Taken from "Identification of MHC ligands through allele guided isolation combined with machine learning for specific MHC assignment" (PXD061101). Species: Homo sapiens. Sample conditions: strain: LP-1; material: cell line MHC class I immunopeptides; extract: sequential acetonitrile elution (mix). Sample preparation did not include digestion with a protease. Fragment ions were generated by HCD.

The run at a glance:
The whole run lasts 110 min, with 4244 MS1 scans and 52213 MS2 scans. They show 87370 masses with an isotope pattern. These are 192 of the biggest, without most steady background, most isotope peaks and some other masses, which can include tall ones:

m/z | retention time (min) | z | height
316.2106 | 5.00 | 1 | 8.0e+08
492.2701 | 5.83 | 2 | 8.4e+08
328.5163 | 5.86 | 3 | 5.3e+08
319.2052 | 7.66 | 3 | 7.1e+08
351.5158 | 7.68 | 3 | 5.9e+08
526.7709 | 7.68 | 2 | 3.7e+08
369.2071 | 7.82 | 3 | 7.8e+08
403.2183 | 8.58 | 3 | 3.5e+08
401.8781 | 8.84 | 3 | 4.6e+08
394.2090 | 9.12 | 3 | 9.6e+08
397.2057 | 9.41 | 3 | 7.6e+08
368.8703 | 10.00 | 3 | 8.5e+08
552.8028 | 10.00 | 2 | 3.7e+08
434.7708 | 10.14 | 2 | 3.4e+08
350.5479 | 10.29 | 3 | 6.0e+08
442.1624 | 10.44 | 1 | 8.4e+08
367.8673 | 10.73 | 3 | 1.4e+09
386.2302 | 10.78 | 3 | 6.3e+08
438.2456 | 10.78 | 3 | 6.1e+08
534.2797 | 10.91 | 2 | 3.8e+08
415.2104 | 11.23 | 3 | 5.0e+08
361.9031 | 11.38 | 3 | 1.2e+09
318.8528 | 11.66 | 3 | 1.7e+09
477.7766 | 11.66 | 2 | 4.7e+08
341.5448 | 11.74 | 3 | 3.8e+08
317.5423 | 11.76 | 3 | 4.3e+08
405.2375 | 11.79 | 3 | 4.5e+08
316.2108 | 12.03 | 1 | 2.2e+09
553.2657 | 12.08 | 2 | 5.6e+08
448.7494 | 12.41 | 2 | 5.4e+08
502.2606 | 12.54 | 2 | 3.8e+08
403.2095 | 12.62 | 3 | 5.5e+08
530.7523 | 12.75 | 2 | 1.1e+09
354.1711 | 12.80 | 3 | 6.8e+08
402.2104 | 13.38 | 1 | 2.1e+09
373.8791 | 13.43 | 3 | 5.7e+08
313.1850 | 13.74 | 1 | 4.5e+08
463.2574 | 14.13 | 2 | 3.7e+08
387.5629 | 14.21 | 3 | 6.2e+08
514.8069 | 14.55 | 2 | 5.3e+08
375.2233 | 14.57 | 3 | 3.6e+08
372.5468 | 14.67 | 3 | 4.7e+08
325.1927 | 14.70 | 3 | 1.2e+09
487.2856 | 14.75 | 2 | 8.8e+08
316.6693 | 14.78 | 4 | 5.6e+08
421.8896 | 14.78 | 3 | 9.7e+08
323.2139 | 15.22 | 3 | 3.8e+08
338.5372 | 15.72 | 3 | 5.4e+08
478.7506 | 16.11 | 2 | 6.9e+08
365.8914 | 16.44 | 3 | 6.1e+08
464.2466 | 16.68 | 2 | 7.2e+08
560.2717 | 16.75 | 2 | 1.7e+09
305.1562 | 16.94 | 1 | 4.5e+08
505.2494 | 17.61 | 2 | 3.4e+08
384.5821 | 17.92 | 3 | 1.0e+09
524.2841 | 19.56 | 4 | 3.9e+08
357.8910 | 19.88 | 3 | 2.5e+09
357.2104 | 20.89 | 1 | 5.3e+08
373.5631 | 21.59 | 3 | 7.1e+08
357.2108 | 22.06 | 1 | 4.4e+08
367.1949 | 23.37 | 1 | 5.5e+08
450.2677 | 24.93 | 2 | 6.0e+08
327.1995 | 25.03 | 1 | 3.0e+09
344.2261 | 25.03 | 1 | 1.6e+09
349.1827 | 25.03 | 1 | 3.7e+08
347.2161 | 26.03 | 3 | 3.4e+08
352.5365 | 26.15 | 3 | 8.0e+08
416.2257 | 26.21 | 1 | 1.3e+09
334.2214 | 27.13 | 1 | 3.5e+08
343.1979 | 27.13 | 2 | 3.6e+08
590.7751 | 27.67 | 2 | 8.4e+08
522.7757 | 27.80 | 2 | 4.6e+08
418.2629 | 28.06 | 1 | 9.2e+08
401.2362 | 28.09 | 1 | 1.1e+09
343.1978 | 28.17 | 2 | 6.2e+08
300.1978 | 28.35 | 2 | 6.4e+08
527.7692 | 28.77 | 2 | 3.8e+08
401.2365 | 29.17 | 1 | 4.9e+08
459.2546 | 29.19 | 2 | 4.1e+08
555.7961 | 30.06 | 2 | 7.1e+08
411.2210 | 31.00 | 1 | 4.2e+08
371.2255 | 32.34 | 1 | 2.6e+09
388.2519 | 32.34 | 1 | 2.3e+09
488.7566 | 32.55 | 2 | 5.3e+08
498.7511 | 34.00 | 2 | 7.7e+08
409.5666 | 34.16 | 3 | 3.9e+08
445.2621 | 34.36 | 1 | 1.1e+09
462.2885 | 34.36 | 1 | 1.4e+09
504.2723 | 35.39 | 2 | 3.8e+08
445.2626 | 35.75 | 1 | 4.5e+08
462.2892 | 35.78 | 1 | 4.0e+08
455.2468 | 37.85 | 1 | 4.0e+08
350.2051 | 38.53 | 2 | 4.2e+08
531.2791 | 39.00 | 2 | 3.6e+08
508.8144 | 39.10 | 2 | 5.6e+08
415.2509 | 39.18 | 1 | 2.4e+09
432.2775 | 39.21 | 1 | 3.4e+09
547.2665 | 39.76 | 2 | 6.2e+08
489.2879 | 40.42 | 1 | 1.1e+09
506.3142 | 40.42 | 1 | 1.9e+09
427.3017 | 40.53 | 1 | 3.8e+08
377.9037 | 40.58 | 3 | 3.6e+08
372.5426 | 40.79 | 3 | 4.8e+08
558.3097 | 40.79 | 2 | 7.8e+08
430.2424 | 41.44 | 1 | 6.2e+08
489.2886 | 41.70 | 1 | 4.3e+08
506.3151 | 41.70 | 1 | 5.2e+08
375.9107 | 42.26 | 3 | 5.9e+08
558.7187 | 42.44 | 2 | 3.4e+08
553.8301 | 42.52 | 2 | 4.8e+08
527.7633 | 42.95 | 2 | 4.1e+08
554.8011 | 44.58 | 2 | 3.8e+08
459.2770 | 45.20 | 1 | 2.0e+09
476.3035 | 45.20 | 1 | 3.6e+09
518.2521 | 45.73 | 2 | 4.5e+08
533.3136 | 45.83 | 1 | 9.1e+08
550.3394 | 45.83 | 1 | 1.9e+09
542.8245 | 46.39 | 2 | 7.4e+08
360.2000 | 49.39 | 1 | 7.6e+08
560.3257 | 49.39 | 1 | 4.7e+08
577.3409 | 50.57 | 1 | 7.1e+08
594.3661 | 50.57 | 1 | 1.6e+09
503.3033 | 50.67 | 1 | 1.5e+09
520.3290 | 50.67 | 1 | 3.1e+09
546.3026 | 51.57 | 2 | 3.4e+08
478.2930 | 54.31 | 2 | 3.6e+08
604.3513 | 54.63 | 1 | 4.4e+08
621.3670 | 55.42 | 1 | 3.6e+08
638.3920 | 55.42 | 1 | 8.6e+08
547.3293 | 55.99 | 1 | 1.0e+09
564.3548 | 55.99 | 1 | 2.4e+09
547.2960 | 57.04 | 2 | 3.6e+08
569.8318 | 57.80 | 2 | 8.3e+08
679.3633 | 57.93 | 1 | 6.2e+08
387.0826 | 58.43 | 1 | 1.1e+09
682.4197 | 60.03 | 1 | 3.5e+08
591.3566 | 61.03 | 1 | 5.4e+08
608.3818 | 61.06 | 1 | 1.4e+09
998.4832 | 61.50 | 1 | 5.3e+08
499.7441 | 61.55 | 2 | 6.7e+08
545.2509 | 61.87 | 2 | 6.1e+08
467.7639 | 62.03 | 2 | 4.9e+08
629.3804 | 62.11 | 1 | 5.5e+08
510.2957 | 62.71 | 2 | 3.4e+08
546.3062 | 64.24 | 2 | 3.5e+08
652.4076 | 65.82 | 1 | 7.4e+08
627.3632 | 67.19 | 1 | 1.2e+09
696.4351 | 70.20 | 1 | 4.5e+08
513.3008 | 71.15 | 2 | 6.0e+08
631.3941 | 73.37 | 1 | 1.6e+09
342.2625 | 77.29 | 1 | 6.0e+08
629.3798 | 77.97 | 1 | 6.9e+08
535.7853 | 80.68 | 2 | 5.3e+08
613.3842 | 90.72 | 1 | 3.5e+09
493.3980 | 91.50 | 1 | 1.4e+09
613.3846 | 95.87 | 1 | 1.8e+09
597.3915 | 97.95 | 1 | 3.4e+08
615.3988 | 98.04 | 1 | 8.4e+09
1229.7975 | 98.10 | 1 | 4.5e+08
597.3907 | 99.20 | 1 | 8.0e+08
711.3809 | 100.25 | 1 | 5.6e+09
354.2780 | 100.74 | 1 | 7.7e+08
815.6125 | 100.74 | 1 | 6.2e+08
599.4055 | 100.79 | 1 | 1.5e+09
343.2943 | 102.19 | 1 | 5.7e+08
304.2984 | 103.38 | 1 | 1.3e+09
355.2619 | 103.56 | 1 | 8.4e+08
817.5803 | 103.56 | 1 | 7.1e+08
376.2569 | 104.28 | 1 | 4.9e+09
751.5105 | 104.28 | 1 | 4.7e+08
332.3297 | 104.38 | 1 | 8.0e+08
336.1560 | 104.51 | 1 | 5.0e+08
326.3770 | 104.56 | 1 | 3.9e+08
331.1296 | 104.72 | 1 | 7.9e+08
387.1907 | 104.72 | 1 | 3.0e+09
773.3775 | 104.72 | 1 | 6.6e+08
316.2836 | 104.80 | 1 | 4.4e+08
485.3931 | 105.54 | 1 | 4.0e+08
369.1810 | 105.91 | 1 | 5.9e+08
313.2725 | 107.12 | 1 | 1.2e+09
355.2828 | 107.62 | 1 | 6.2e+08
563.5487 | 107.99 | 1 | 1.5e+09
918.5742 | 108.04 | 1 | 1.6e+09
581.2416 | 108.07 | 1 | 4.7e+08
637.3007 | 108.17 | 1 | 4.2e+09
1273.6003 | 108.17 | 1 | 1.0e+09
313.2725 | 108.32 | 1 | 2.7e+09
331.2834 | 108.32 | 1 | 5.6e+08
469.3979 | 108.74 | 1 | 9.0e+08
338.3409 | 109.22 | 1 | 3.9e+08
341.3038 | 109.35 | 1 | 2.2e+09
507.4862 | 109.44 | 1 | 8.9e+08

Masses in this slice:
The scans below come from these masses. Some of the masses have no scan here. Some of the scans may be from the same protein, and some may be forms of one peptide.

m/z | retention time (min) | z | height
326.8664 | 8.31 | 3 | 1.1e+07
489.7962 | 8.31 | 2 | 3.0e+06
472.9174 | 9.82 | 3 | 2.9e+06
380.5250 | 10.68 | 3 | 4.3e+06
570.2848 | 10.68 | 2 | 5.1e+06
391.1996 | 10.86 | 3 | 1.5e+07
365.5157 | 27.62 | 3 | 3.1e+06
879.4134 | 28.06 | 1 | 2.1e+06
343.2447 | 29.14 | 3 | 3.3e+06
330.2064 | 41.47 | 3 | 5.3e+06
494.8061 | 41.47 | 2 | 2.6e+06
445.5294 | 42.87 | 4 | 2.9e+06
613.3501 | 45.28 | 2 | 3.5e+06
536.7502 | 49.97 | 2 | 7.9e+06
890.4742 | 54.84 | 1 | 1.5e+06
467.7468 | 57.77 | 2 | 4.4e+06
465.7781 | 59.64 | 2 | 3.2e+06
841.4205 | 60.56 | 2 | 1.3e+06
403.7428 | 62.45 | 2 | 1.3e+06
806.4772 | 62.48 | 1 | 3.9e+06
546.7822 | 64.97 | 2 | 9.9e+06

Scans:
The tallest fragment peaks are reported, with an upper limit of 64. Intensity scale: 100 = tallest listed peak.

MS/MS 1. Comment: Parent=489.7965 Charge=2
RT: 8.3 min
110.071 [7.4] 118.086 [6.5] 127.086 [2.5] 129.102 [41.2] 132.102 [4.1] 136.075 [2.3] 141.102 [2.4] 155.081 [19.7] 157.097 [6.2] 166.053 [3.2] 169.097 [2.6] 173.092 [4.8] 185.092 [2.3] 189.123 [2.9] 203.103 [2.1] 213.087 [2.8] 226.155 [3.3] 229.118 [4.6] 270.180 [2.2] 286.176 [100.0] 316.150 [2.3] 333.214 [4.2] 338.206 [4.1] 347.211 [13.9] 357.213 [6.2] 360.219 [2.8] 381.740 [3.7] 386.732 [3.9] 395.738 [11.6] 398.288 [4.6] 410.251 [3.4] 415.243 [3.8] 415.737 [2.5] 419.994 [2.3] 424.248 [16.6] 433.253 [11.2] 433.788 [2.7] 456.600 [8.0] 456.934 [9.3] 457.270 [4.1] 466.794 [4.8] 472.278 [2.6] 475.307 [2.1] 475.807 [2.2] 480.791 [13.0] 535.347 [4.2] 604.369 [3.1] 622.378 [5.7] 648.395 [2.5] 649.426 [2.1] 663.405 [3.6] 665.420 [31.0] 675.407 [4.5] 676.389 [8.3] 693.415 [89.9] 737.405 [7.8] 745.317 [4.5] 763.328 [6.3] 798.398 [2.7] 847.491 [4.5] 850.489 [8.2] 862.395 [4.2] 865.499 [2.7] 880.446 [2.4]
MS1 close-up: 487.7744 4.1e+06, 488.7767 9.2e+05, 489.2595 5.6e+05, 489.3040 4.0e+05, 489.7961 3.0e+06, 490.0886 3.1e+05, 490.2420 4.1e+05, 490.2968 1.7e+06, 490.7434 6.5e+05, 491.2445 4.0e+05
Likeliest peptide: KLRHSAPGL
Confidence in the match: 99%
From: Peptidyl-prolyl cis-trans isomerase H (PPIH, O43447)
Labelled peaks: y_1 132.102, y_2 189.123, y_3 286.176, y_4 357.213, y_7 737.405, y_8 850.489, b_3 398.288, b_4 535.347, b_5 622.378, b_6 693.415, b_6++ 347.211, b_7++ 395.738, b_8 847.491, b_8++ 424.248, b_5-H2O 604.369, b_6-H2O 675.407, b_6-NH3 676.389, b_6-H2O++ 338.206, b_7-H2O++ 386.732, b_8-H2O++ 415.243, b_8-NH3++ 415.737, a_6 665.420, precursor-H2O++ 480.791, internal PG-CO 127.086, internal AP-CO 141.102, internal PG 155.081, internal AP 169.097, immonium H 110.071

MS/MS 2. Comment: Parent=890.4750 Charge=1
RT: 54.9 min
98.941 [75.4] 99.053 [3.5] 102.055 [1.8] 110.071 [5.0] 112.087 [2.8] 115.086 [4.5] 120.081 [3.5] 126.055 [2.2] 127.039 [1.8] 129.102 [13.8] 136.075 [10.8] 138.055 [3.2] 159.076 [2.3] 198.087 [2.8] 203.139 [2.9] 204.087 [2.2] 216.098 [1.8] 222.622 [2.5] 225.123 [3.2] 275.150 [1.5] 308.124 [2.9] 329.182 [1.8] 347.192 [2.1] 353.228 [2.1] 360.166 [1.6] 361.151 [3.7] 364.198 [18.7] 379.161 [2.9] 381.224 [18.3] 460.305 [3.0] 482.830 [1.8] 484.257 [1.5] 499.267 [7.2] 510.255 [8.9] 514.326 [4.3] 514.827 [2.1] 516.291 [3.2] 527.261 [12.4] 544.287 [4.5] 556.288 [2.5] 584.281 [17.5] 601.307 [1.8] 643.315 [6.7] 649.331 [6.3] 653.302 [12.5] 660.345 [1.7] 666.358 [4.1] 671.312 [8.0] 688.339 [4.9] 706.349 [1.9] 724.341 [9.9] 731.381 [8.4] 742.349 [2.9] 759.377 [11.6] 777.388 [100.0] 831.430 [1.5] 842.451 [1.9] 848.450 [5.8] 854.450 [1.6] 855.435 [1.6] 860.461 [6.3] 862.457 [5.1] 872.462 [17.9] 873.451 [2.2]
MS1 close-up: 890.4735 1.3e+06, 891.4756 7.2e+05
Likeliest peptide: (-17.03)-QLRYGSAL
Confidence in the match: 99%
From: E3 ubiquitin-protein ligase UBR5 (UBR5, O95071)
Labelled peaks: y_2 203.139, y_4 347.192, y_5 510.255, y_6 666.358, b_2 225.123, b_3 381.224, b_4 544.287, b_5 601.307, b_6 688.339, b_7 759.377, y_4-H2O 329.182, y_6-NH3 649.331, b_4-NH3 527.261, b_5-NH3 584.281, b_6-NH3 671.312, b_7-NH3 742.349, a_3 353.228, a_4 516.291, a_6 660.345, a_7 731.381, precursor-H2O 872.462, precursor-NH3 873.451, internal GSA-H2O 198.087, internal GSA 216.098, internal YGS 308.124, internal YGSA 379.161, immonium R-NH3 112.087, immonium Y 136.075

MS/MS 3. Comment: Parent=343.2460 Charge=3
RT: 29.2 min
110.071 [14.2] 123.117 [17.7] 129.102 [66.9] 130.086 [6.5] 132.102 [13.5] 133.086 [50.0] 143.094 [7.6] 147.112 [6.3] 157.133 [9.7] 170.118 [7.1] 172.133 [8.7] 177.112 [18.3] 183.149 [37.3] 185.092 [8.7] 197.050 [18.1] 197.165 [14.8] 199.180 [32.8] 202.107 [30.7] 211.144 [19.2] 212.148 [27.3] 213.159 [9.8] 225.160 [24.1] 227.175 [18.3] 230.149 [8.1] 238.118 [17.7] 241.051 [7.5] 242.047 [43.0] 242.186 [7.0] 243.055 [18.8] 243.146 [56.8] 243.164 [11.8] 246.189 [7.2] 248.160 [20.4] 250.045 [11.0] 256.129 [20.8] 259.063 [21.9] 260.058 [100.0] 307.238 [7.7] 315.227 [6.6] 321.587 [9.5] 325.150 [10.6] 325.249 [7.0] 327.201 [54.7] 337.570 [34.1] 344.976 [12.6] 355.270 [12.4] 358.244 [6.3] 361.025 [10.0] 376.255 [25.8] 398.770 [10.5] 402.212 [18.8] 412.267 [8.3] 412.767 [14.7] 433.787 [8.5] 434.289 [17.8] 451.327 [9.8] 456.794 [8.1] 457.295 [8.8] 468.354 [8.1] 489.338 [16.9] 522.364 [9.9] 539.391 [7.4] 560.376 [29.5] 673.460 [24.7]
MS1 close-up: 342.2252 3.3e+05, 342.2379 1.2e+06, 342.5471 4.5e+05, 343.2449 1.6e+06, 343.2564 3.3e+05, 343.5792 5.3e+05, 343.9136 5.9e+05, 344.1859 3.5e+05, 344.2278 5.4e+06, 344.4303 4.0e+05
Likeliest peptide: KLLLAIKTK
Confidence in the match: 99%
From: E3 ubiquitin-protein ligase UBR5 (UBR5, O95071)
Labelled peaks: y_1 147.112, y_2 248.160, y_3 376.255, y_4 489.338, y_5 560.376, y_6 673.460, b_2 242.186, b_3 355.270, b_4 468.354, b_5 539.391, y_1-H2O 129.102, y_1-NH3 130.086, y_2-H2O 230.149, y_3-H2O 358.244, b_2-NH3 225.160, b_4-NH3 451.327, b_5-NH3 522.364, precursor-NH3+++ 337.570

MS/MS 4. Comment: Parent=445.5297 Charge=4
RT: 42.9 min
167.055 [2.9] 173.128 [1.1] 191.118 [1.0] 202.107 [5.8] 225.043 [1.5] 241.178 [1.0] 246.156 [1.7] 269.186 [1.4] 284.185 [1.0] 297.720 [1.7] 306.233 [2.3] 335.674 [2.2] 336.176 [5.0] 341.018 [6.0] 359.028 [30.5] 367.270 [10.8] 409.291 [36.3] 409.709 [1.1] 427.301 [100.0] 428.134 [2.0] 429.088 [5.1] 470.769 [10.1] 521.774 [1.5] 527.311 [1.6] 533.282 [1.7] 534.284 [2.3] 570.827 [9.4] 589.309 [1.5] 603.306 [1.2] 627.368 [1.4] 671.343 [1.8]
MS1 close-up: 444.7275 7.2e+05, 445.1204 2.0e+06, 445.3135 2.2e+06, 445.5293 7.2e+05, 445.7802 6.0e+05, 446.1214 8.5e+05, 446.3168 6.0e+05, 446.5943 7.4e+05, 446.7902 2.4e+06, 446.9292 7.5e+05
Likeliest peptide: KIKGVISIPRLQAEAR
Confidence in the match: 90%
From: Apolipoprotein B-100 (APOB, P04114)
Labelled peaks: y_2 246.156, y_8++ 470.769, y_9++ 527.311, y_10++ 570.827, y_11++ 627.368, b_4 427.301, b_4-H2O 409.291

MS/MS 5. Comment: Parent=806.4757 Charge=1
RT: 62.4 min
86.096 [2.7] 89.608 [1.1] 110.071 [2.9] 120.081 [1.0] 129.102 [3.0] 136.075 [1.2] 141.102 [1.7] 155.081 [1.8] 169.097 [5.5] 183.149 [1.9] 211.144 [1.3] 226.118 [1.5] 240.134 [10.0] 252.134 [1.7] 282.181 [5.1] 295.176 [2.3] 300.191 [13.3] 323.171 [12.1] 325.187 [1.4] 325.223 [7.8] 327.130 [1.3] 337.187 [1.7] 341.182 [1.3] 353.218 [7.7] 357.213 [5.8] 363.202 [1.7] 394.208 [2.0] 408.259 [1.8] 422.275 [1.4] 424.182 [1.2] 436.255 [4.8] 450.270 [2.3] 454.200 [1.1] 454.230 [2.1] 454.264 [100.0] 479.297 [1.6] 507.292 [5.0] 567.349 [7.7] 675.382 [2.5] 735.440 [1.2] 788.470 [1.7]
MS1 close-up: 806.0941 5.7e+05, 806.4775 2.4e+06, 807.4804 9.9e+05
Likeliest peptide: APALPGPAL
Confidence in the match: 99%
From: Eukaryotic translation initiation factor 3 subunit F (EIF3F, O00303)
Labelled peaks: y_3 300.191, y_4 357.213, y_5 454.264, y_6 567.349, y_8 735.440, b_2 169.097, b_3 240.134, b_4 353.218, b_5 450.270, b_6 507.292, b_8 675.382, y_3-H2O 282.181, a_2 141.102, a_4 325.223, a_5 422.275, a_6 479.297, precursor-H2O 788.470, internal PG 155.081, internal LP-CO 183.149, internal LP 211.144, internal GPA 226.118, internal PGP 252.134, internal PGPA 323.171, internal PALPG 436.255, immonium L/I 86.096

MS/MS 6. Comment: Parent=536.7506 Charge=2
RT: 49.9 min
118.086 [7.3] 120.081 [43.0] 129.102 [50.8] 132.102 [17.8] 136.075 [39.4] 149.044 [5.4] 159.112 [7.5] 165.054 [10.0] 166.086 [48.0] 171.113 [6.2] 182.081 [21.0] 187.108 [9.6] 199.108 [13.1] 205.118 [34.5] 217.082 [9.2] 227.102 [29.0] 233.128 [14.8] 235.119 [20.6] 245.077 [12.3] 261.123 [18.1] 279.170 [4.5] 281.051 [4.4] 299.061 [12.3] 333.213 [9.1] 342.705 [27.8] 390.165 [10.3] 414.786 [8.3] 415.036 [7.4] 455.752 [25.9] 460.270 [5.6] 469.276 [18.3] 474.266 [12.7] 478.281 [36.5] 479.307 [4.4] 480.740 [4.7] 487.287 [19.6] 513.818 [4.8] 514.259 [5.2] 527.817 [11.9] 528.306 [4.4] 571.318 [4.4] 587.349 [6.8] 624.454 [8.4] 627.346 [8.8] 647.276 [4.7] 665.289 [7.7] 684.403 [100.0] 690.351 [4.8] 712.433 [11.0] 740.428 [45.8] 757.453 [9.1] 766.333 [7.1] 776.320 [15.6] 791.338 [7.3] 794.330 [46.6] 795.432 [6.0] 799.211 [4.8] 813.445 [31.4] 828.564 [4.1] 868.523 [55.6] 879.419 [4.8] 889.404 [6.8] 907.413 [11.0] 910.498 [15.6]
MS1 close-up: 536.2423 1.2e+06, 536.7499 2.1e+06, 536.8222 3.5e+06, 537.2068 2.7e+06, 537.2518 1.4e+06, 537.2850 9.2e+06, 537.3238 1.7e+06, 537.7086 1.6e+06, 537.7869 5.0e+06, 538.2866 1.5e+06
Likeliest peptide: HPSEVDEIF
Confidence in the match: 95%
From: Puromycin-sensitive aminopeptidase-like protein (NPEPPSL1, A6NEC2) (or a close relative)
Labelled peaks: y_1 166.086, y_2 279.170, b_2 235.119, b_6 665.289, b_7 794.330, b_8 907.413, b_6-H2O 647.276, b_7-H2O 776.320, b_8-H2O 889.404, a_7 766.333, a_8 879.419, immonium F 120.081
Apparently also in the isolation window: YPEPLGERL/2 at m/z 537.28, with y_1 132.102, b_2 261.123, b_3 390.165, y_4 474.266, y_5 587.349, y_6 684.403, y_7 813.445, y_8 910.498

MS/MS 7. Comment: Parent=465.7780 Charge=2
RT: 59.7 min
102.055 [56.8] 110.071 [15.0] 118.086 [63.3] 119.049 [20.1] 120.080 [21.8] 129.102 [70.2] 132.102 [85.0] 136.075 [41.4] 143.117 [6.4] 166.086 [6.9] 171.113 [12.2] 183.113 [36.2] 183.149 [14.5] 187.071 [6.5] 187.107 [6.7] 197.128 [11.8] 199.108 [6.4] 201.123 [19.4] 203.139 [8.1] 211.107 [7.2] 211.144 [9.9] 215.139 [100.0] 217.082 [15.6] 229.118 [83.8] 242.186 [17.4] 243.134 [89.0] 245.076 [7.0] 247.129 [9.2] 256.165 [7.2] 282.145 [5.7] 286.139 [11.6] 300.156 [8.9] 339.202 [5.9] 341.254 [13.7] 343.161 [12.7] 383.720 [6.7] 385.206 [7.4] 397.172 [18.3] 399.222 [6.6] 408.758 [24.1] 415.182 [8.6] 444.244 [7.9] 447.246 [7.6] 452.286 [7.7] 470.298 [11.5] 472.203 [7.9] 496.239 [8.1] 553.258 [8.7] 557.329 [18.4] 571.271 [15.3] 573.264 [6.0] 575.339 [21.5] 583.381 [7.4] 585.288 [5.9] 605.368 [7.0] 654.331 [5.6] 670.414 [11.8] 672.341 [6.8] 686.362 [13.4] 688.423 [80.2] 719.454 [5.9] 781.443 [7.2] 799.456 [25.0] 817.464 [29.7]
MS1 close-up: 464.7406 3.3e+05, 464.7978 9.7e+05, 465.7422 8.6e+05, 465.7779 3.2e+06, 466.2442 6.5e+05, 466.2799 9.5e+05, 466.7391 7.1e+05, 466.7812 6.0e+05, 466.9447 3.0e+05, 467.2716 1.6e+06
Likeliest peptide: IEIKLSDI
Confidence in the match: 85%
Labelled peaks: y_1 132.102, y_2 247.129, y_4 447.246, y_5 575.339, y_6 688.423, y_7 817.464, b_2 243.134, b_7 799.456, y_2-H2O 229.118, y_5-H2O 557.329, y_6-H2O 670.414, b_7-H2O 781.443, a_2 215.139, internal LS-H2O 183.113, internal LS 201.123, internal IK 242.186, internal KLSD 444.244, immonium E 102.055

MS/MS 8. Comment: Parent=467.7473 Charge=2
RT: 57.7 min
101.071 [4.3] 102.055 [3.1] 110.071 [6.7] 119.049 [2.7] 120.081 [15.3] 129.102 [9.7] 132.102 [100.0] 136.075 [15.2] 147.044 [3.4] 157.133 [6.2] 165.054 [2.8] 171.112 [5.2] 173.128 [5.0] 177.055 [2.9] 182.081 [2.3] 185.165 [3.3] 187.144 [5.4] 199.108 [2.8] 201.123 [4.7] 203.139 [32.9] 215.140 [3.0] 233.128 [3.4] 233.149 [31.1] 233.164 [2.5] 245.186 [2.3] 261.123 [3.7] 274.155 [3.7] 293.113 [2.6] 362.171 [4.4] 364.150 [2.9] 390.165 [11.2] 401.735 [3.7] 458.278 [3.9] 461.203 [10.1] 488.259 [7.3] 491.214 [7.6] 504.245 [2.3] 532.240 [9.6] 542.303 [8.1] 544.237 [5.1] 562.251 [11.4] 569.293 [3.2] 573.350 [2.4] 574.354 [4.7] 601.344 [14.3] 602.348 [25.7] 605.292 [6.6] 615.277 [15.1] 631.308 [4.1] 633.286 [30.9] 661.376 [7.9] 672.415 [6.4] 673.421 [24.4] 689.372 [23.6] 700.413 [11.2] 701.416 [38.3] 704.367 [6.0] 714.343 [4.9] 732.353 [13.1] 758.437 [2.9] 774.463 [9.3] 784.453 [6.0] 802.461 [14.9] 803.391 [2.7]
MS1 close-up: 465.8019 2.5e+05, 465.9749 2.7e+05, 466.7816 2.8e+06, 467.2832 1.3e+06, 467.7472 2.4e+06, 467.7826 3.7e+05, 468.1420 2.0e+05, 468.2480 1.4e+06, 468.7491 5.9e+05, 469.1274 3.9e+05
Likeliest peptide: TPYEAAVAL
Confidence in the match: 99%
From: 2-(3-amino-3-carboxypropyl)histidine synthase subunit 1 (DPH1, Q9BZG8)
Labelled peaks: y_1 132.102, y_2 203.139, b_2 199.108, b_3 362.171, b_4 491.214, b_5 562.251, b_6 633.286, b_7 732.353, b_8 803.391, b_5-H2O 544.237, b_6-H2O 615.277, b_7-H2O 714.343, a_2 171.112, a_6 605.292, internal YEA 364.150, internal PYE 390.165, internal PYEA 461.203, internal PYEAA 532.240, internal PYEAAV 631.308, immonium E 102.055, immonium Y 136.075

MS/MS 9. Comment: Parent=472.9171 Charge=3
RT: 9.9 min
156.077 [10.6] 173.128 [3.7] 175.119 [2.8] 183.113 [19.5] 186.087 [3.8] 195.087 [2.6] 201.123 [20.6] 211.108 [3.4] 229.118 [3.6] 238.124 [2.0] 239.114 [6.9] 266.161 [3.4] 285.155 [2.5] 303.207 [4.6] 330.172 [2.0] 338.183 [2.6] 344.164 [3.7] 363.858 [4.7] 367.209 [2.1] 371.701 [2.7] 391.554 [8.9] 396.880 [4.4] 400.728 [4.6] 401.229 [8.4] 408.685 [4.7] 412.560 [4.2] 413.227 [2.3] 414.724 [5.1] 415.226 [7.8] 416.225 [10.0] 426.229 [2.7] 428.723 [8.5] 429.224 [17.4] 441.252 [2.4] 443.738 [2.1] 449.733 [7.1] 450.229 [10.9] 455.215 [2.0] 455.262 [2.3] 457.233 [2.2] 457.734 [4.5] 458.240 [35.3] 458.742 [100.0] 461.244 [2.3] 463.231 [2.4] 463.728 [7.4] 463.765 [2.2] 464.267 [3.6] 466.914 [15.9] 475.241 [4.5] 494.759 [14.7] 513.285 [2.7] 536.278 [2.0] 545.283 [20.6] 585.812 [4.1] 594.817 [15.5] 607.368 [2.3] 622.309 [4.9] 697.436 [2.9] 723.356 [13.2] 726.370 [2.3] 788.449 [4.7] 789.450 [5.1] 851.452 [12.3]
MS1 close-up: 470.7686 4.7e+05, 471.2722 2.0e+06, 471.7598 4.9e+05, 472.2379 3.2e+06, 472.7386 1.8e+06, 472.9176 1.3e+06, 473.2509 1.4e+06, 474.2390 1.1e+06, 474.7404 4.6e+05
Likeliest peptide: EVVTHKTFHRY
Confidence in the match: 99%
From: tRNA endonuclease ANKZF1 (ANKZF1, Q9H8Y5)
Labelled peaks: y_2 338.183, y_3 475.241, y_3++ 238.124, y_4 622.309, y_5 723.356, y_6 851.452, y_6++ 426.229, y_7++ 494.759, y_8++ 545.283, y_8+++ 363.858, y_9++ 594.817, y_9+++ 396.880, b_2 229.118, y_3-H2O 457.233, y_8-H2O++ 536.278, y_9-H2O++ 585.812, b_2-H2O 211.108, a_2 201.123, precursor-H2O+++ 466.914, internal THK 367.209

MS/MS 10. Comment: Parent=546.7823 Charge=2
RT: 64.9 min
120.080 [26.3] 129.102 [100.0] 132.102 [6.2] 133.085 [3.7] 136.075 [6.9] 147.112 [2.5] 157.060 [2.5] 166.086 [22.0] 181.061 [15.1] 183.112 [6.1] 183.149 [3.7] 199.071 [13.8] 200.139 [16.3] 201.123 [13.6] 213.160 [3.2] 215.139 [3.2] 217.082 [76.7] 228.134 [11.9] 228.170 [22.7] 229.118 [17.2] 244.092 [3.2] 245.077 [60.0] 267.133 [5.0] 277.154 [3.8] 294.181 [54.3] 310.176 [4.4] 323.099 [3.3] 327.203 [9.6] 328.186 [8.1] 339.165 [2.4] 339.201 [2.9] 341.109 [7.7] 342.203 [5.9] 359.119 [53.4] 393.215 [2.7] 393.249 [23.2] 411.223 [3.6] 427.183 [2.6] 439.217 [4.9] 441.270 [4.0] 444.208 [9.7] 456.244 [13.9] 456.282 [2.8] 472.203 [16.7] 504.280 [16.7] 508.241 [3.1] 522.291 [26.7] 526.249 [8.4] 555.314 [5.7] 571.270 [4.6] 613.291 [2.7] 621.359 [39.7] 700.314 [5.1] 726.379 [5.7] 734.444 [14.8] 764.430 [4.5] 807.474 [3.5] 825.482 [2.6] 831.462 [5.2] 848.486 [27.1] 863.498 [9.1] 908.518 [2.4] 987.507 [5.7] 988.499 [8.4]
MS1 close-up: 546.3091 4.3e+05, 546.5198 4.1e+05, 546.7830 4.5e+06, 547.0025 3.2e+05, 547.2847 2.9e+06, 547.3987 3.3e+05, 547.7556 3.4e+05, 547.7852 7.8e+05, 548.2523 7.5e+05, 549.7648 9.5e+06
Likeliest peptide: DENLVEVKF
Confidence in the match: 99%
From: Puromycin-sensitive aminopeptidase-like protein (NPEPPSL1, A6NEC2) (or a close relative)
Labelled peaks: y_1 166.086, y_2 294.181, y_3 393.249, y_4 522.291, y_5 621.359, y_6 734.444, y_7 848.486, b_2 245.077, b_3 359.119, b_4 472.203, b_5 571.270, b_6 700.314, y_2-NH3 277.154, y_4-H2O 504.280, y_7-NH3 831.462, b_3-H2O 341.109, a_2 217.082, a_4 444.208, internal NL-CO 200.139, internal LV 213.160, internal NL 228.134, internal VK 228.170, internal EN 244.092, internal NLV 327.203, internal LVE 342.203, internal LVEV 441.270, internal ENLV 456.244, internal VEVK 456.282, immonium F 120.080
Apparently also in the isolation window: EVVERVLTF/2 at m/z 546.31, with b_2 229.118, y_2 267.133, b_3 328.186, y_6 764.430, b_7 825.482, y_7 863.498

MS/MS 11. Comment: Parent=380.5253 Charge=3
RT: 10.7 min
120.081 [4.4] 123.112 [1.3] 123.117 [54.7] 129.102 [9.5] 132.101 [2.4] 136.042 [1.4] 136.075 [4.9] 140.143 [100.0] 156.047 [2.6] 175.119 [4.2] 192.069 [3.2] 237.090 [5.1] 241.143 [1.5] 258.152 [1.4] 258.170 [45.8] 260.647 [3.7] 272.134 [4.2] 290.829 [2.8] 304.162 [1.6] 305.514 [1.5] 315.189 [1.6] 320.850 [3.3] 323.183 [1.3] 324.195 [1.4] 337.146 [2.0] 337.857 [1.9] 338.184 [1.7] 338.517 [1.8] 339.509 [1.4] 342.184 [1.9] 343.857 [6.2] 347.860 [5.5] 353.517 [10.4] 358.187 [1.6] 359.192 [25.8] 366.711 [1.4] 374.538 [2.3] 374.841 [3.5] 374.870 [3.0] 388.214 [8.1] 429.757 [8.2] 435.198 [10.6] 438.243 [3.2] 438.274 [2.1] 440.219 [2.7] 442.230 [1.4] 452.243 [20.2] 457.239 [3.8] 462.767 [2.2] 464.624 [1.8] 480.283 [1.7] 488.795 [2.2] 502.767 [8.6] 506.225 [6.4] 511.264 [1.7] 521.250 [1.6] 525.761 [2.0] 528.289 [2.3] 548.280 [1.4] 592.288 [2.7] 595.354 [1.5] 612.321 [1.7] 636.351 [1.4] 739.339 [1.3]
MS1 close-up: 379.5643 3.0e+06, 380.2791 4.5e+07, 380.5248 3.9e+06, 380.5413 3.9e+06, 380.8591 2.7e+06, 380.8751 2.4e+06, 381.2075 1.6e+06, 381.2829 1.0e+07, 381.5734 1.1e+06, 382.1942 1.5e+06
Likeliest peptide: DRYLARQM(+15.99)A
Confidence in the match: 90%
From: Nuclear speckle splicing regulatory protein 1 (NSRP1, Q9H0G5)
Labelled peaks: y_2 237.090, y_4 521.250, y_5 592.288, y_8+++ 342.184, b_2 272.134, b_3 435.198, b_4 548.280, b_6++ 388.214, b_7++ 452.243, b_8++ 525.761, y_5-CH4SO 528.289, precursor-CH4SO+++ 359.192, immonium Y 136.075

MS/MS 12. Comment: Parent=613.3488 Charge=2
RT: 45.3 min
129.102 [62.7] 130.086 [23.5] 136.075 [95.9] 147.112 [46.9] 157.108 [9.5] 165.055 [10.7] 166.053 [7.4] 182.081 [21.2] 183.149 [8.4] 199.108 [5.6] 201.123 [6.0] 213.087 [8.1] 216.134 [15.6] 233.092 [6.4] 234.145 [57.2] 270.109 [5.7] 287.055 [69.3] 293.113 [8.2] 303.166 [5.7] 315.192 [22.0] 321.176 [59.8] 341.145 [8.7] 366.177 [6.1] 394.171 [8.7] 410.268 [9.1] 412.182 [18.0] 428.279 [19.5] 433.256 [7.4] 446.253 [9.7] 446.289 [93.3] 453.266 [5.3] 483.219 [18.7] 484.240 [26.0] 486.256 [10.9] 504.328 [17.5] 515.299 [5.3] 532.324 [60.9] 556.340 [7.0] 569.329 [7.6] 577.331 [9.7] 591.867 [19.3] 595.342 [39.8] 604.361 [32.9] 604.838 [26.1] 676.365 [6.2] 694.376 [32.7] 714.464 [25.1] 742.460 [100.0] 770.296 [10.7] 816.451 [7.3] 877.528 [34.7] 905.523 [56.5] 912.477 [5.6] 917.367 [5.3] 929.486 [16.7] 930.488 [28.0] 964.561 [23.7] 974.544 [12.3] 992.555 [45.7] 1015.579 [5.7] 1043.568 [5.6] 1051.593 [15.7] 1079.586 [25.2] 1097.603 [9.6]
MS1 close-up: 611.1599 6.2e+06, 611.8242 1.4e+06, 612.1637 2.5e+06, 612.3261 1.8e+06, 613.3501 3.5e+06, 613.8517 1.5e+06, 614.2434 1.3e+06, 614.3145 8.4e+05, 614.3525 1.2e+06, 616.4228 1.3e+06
Likeliest peptide: RLYVPLYSSK
Confidence in the match: 99%
From: E3 ubiquitin-protein ligase UBR5 (UBR5, O95071)
Labelled peaks: y_1 147.112, y_2 234.145, y_3 321.176, y_4 484.240, y_6 694.376, b_3 433.256, b_4 532.324, b_5++ 315.192, b_6 742.460, b_7 905.523, b_7++ 453.266, b_8 992.555, b_9 1079.586, y_1-H2O 129.102, y_1-NH3 130.086, y_2-H2O 216.134, y_3-H2O 303.166, y_6-H2O 676.365, b_4-NH3 515.299, b_8-H2O 974.544, a_4 504.328, a_6 714.464, a_7 877.528, a_8 964.561, a_9 1051.593, precursor-NH3++ 604.838, immonium Y 136.075

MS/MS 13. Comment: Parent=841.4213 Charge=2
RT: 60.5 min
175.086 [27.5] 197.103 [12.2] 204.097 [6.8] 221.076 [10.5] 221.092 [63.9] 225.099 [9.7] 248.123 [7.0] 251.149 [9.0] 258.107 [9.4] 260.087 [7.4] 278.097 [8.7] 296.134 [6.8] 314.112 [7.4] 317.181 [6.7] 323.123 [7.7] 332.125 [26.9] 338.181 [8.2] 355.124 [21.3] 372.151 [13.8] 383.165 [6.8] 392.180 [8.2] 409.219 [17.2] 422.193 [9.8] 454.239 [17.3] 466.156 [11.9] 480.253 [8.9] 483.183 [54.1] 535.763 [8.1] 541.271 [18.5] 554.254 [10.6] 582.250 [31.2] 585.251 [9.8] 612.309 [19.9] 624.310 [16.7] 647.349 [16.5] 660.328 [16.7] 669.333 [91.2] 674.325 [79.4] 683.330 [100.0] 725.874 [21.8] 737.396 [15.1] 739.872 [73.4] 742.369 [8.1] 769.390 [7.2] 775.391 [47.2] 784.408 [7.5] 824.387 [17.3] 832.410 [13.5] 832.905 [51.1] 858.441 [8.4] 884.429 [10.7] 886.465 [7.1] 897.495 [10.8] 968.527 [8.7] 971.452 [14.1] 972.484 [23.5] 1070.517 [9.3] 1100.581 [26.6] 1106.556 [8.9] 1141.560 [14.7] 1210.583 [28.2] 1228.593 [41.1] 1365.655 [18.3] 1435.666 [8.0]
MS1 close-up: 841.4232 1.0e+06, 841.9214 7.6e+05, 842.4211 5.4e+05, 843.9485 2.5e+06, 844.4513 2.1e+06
Likeliest peptide: (-17.03)-QNEQVKNFVASHIAN
Confidence in the match: 99%
From: Apolipoprotein B-100 (APOB, P04114)
Labelled peaks: y_2 204.097, y_3 317.181, y_4 454.239, y_5 541.271, y_6 612.309, y_8 858.441, y_9 972.484, y_10 1100.581, b_3 355.124, b_4 483.183, b_5 582.250, b_7 824.387, b_8 971.452, b_9 1070.517, b_9++ 535.763, b_10 1141.560, b_11 1228.593, b_12 1365.655, b_12++ 683.330, b_13++ 739.872, b_14++ 775.391, b_4-NH3 466.156, b_11-H2O 1210.583, b_12-H2O++ 674.325, a_5 554.254, precursor-H2O++ 832.410, precursor-NH3++ 832.905, internal SH-CO 197.103, internal SH 225.099, internal HI 251.149, internal EQ 258.107, internal ASH 296.134, internal SHI 338.181, internal NEQ 372.151, internal ASHI 409.219

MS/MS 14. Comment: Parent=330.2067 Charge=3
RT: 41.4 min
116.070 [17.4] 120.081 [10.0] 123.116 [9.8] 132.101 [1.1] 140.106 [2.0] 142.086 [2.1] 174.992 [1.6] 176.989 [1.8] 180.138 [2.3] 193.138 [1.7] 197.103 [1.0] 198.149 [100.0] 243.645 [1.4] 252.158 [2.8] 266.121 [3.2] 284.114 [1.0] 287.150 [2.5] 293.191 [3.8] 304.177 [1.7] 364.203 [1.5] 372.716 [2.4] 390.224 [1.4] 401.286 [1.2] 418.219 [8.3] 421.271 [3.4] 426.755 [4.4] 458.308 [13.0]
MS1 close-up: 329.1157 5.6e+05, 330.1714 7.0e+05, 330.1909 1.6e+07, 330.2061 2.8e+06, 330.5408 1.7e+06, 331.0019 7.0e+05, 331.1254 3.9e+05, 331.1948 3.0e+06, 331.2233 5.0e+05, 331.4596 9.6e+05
Likeliest peptide: FRNIGRIL
Confidence in the match: 99%
From: E3 ubiquitin-protein ligase UBR5 (UBR5, O95071)
Labelled peaks: y_1 132.101, y_3 401.286, y_4 458.308, y_7++ 421.271, b_2 304.177, b_3 418.219, b_6++ 372.716, b_2-NH3 287.150, b_6-NH3++ 364.203, a_3 390.224, immonium F 120.081

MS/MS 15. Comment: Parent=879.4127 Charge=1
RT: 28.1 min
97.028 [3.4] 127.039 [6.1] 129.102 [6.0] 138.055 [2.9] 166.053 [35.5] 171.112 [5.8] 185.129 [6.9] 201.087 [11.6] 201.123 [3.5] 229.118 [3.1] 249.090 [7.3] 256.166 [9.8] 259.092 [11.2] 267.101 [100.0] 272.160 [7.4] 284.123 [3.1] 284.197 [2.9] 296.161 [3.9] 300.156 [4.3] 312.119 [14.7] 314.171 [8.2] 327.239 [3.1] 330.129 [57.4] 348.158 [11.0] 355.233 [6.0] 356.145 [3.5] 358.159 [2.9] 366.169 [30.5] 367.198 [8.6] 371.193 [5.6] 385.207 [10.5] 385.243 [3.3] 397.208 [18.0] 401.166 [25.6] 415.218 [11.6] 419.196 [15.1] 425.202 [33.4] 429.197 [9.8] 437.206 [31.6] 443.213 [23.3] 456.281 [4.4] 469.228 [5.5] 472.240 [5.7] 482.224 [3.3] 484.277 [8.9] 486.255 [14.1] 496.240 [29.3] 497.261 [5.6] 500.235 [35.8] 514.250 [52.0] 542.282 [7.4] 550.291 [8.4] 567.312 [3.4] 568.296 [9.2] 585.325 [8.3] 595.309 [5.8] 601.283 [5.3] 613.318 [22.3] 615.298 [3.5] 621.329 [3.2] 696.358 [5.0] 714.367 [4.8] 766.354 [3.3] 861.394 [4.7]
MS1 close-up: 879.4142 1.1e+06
Likeliest peptide: EEAIAVTM(+15.99)
Confidence in the match: 99%
From: E3 ubiquitin-protein ligase UBR5 (UBR5, O95071)
Labelled peaks: y_1 166.053, y_2 267.101, y_3 366.169, y_4 437.206, y_5 550.291, y_6 621.329, b_2 259.092, b_3 330.129, b_4 443.213, b_5 514.250, b_6 613.318, b_7 714.367, y_2-H2O 249.090, y_3-H2O 348.158, y_4-H2O 419.196, b_4-H2O 425.202, b_5-H2O 496.240, b_6-H2O 595.309, b_7-H2O 696.358, a_4 415.218, a_5 486.255, a_6 585.325, precursor-H2O 861.394, internal AV 171.112, internal AI 185.129, internal EA 201.087, internal VT 201.123, internal AIA 256.166, internal AVT 272.160, internal IAV 284.197, internal EAI-H2O 296.161, internal EAI 314.171, internal AIAV 355.233, internal EAIA 385.207, internal IAVT 385.243

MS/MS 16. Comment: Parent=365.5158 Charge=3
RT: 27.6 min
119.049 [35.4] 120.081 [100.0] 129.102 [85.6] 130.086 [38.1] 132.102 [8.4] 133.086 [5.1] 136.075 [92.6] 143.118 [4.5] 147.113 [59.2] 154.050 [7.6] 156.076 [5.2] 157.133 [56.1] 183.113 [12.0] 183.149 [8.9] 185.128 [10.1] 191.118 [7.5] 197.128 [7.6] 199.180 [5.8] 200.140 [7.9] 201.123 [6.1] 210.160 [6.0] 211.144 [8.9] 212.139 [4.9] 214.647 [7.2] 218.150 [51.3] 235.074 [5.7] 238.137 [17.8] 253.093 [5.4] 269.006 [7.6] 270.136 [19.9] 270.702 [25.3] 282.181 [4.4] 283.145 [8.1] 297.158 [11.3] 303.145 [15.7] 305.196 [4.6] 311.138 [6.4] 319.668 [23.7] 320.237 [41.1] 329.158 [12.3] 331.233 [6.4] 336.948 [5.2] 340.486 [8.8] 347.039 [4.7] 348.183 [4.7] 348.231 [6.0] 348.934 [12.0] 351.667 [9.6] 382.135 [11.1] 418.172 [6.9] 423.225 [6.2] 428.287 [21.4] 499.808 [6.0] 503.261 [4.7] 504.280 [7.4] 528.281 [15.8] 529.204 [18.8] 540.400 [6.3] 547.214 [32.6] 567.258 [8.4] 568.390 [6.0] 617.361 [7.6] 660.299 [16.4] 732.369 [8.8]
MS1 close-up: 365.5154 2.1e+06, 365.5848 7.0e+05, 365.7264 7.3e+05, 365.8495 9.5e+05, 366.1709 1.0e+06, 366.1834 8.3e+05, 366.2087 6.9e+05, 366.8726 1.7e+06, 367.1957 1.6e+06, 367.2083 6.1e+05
Likeliest peptide: SM(+15.99)KGFYFAK
Confidence in the match: 99%
From: E3 SUMO-protein ligase RanBP2 (RANBP2, P49792) (or a close relative)
Labelled peaks: y_1 147.113, y_2 218.150, y_3++ 183.113, y_4 528.281, y_6 732.369, b_2 235.074, b_5 567.258, y_1-H2O 129.102, y_1-NH3 130.086, y_2-H2O 200.140, y_2-NH3 201.123, b_5-CH4SO 503.261, immonium F 120.081, immonium Y 136.075

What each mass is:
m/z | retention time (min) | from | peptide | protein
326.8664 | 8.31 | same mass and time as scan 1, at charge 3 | KLRHSAPGL | PPIH
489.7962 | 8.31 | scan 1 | KLRHSAPGL | PPIH
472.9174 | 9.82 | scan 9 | EVVTHKTFHRY | ANKZF1
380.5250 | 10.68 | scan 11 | DRYLARQM(+15.99)A | NSRP1
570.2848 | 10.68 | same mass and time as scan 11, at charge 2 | DRYLARQM(+15.99)A | NSRP1
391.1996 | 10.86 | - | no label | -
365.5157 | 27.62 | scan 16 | SM(+15.99)KGFYFAK | RANBP2 (or a close relative)
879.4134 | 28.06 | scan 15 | EEAIAVTM(+15.99) | UBR5
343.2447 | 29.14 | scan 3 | KLLLAIKTK | UBR5
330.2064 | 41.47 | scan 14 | FRNIGRIL | UBR5
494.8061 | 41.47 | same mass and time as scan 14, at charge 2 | FRNIGRIL | UBR5
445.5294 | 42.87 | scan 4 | KIKGVISIPRLQAEAR | APOB
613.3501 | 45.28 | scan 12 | RLYVPLYSSK | UBR5
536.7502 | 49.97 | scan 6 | HPSEVDEIF | NPEPPSL1 (or a close relative)
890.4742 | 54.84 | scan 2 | (-17.03)-QLRYGSAL | UBR5
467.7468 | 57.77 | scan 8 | TPYEAAVAL | DPH1
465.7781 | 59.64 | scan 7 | IEIKLSDI | -
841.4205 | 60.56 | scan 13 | (-17.03)-QNEQVKNFVASHIAN | APOB
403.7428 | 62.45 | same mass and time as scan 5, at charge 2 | APALPGPAL | EIF3F
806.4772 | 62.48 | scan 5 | APALPGPAL | EIF3F
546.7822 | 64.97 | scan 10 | DENLVEVKF | NPEPPSL1 (or a close relative)

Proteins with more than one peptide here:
- Scans 2, 3, 12, 14 and 15: 5 peptides of E3 ubiquitin-protein ligase UBR5 (UBR5, O95071). These scans cover residues 1419-1426, 1852-1859, 2529-2536, 2771-2780 and 2786-2794 of its 2799 residues.
- Scans 4 and 13: 2 peptides of Apolipoprotein B-100 (APOB, P04114). These scans cover residues 585-599 and 1119-1134 of its 4563 residues.
- Scans 6 and 10: 2 peptides of Puromycin-sensitive aminopeptidase-like protein (NPEPPSL1, A6NEC2). These scans cover residues 227-235 and 425-433 of its 478 residues. Each could also come from a close relative.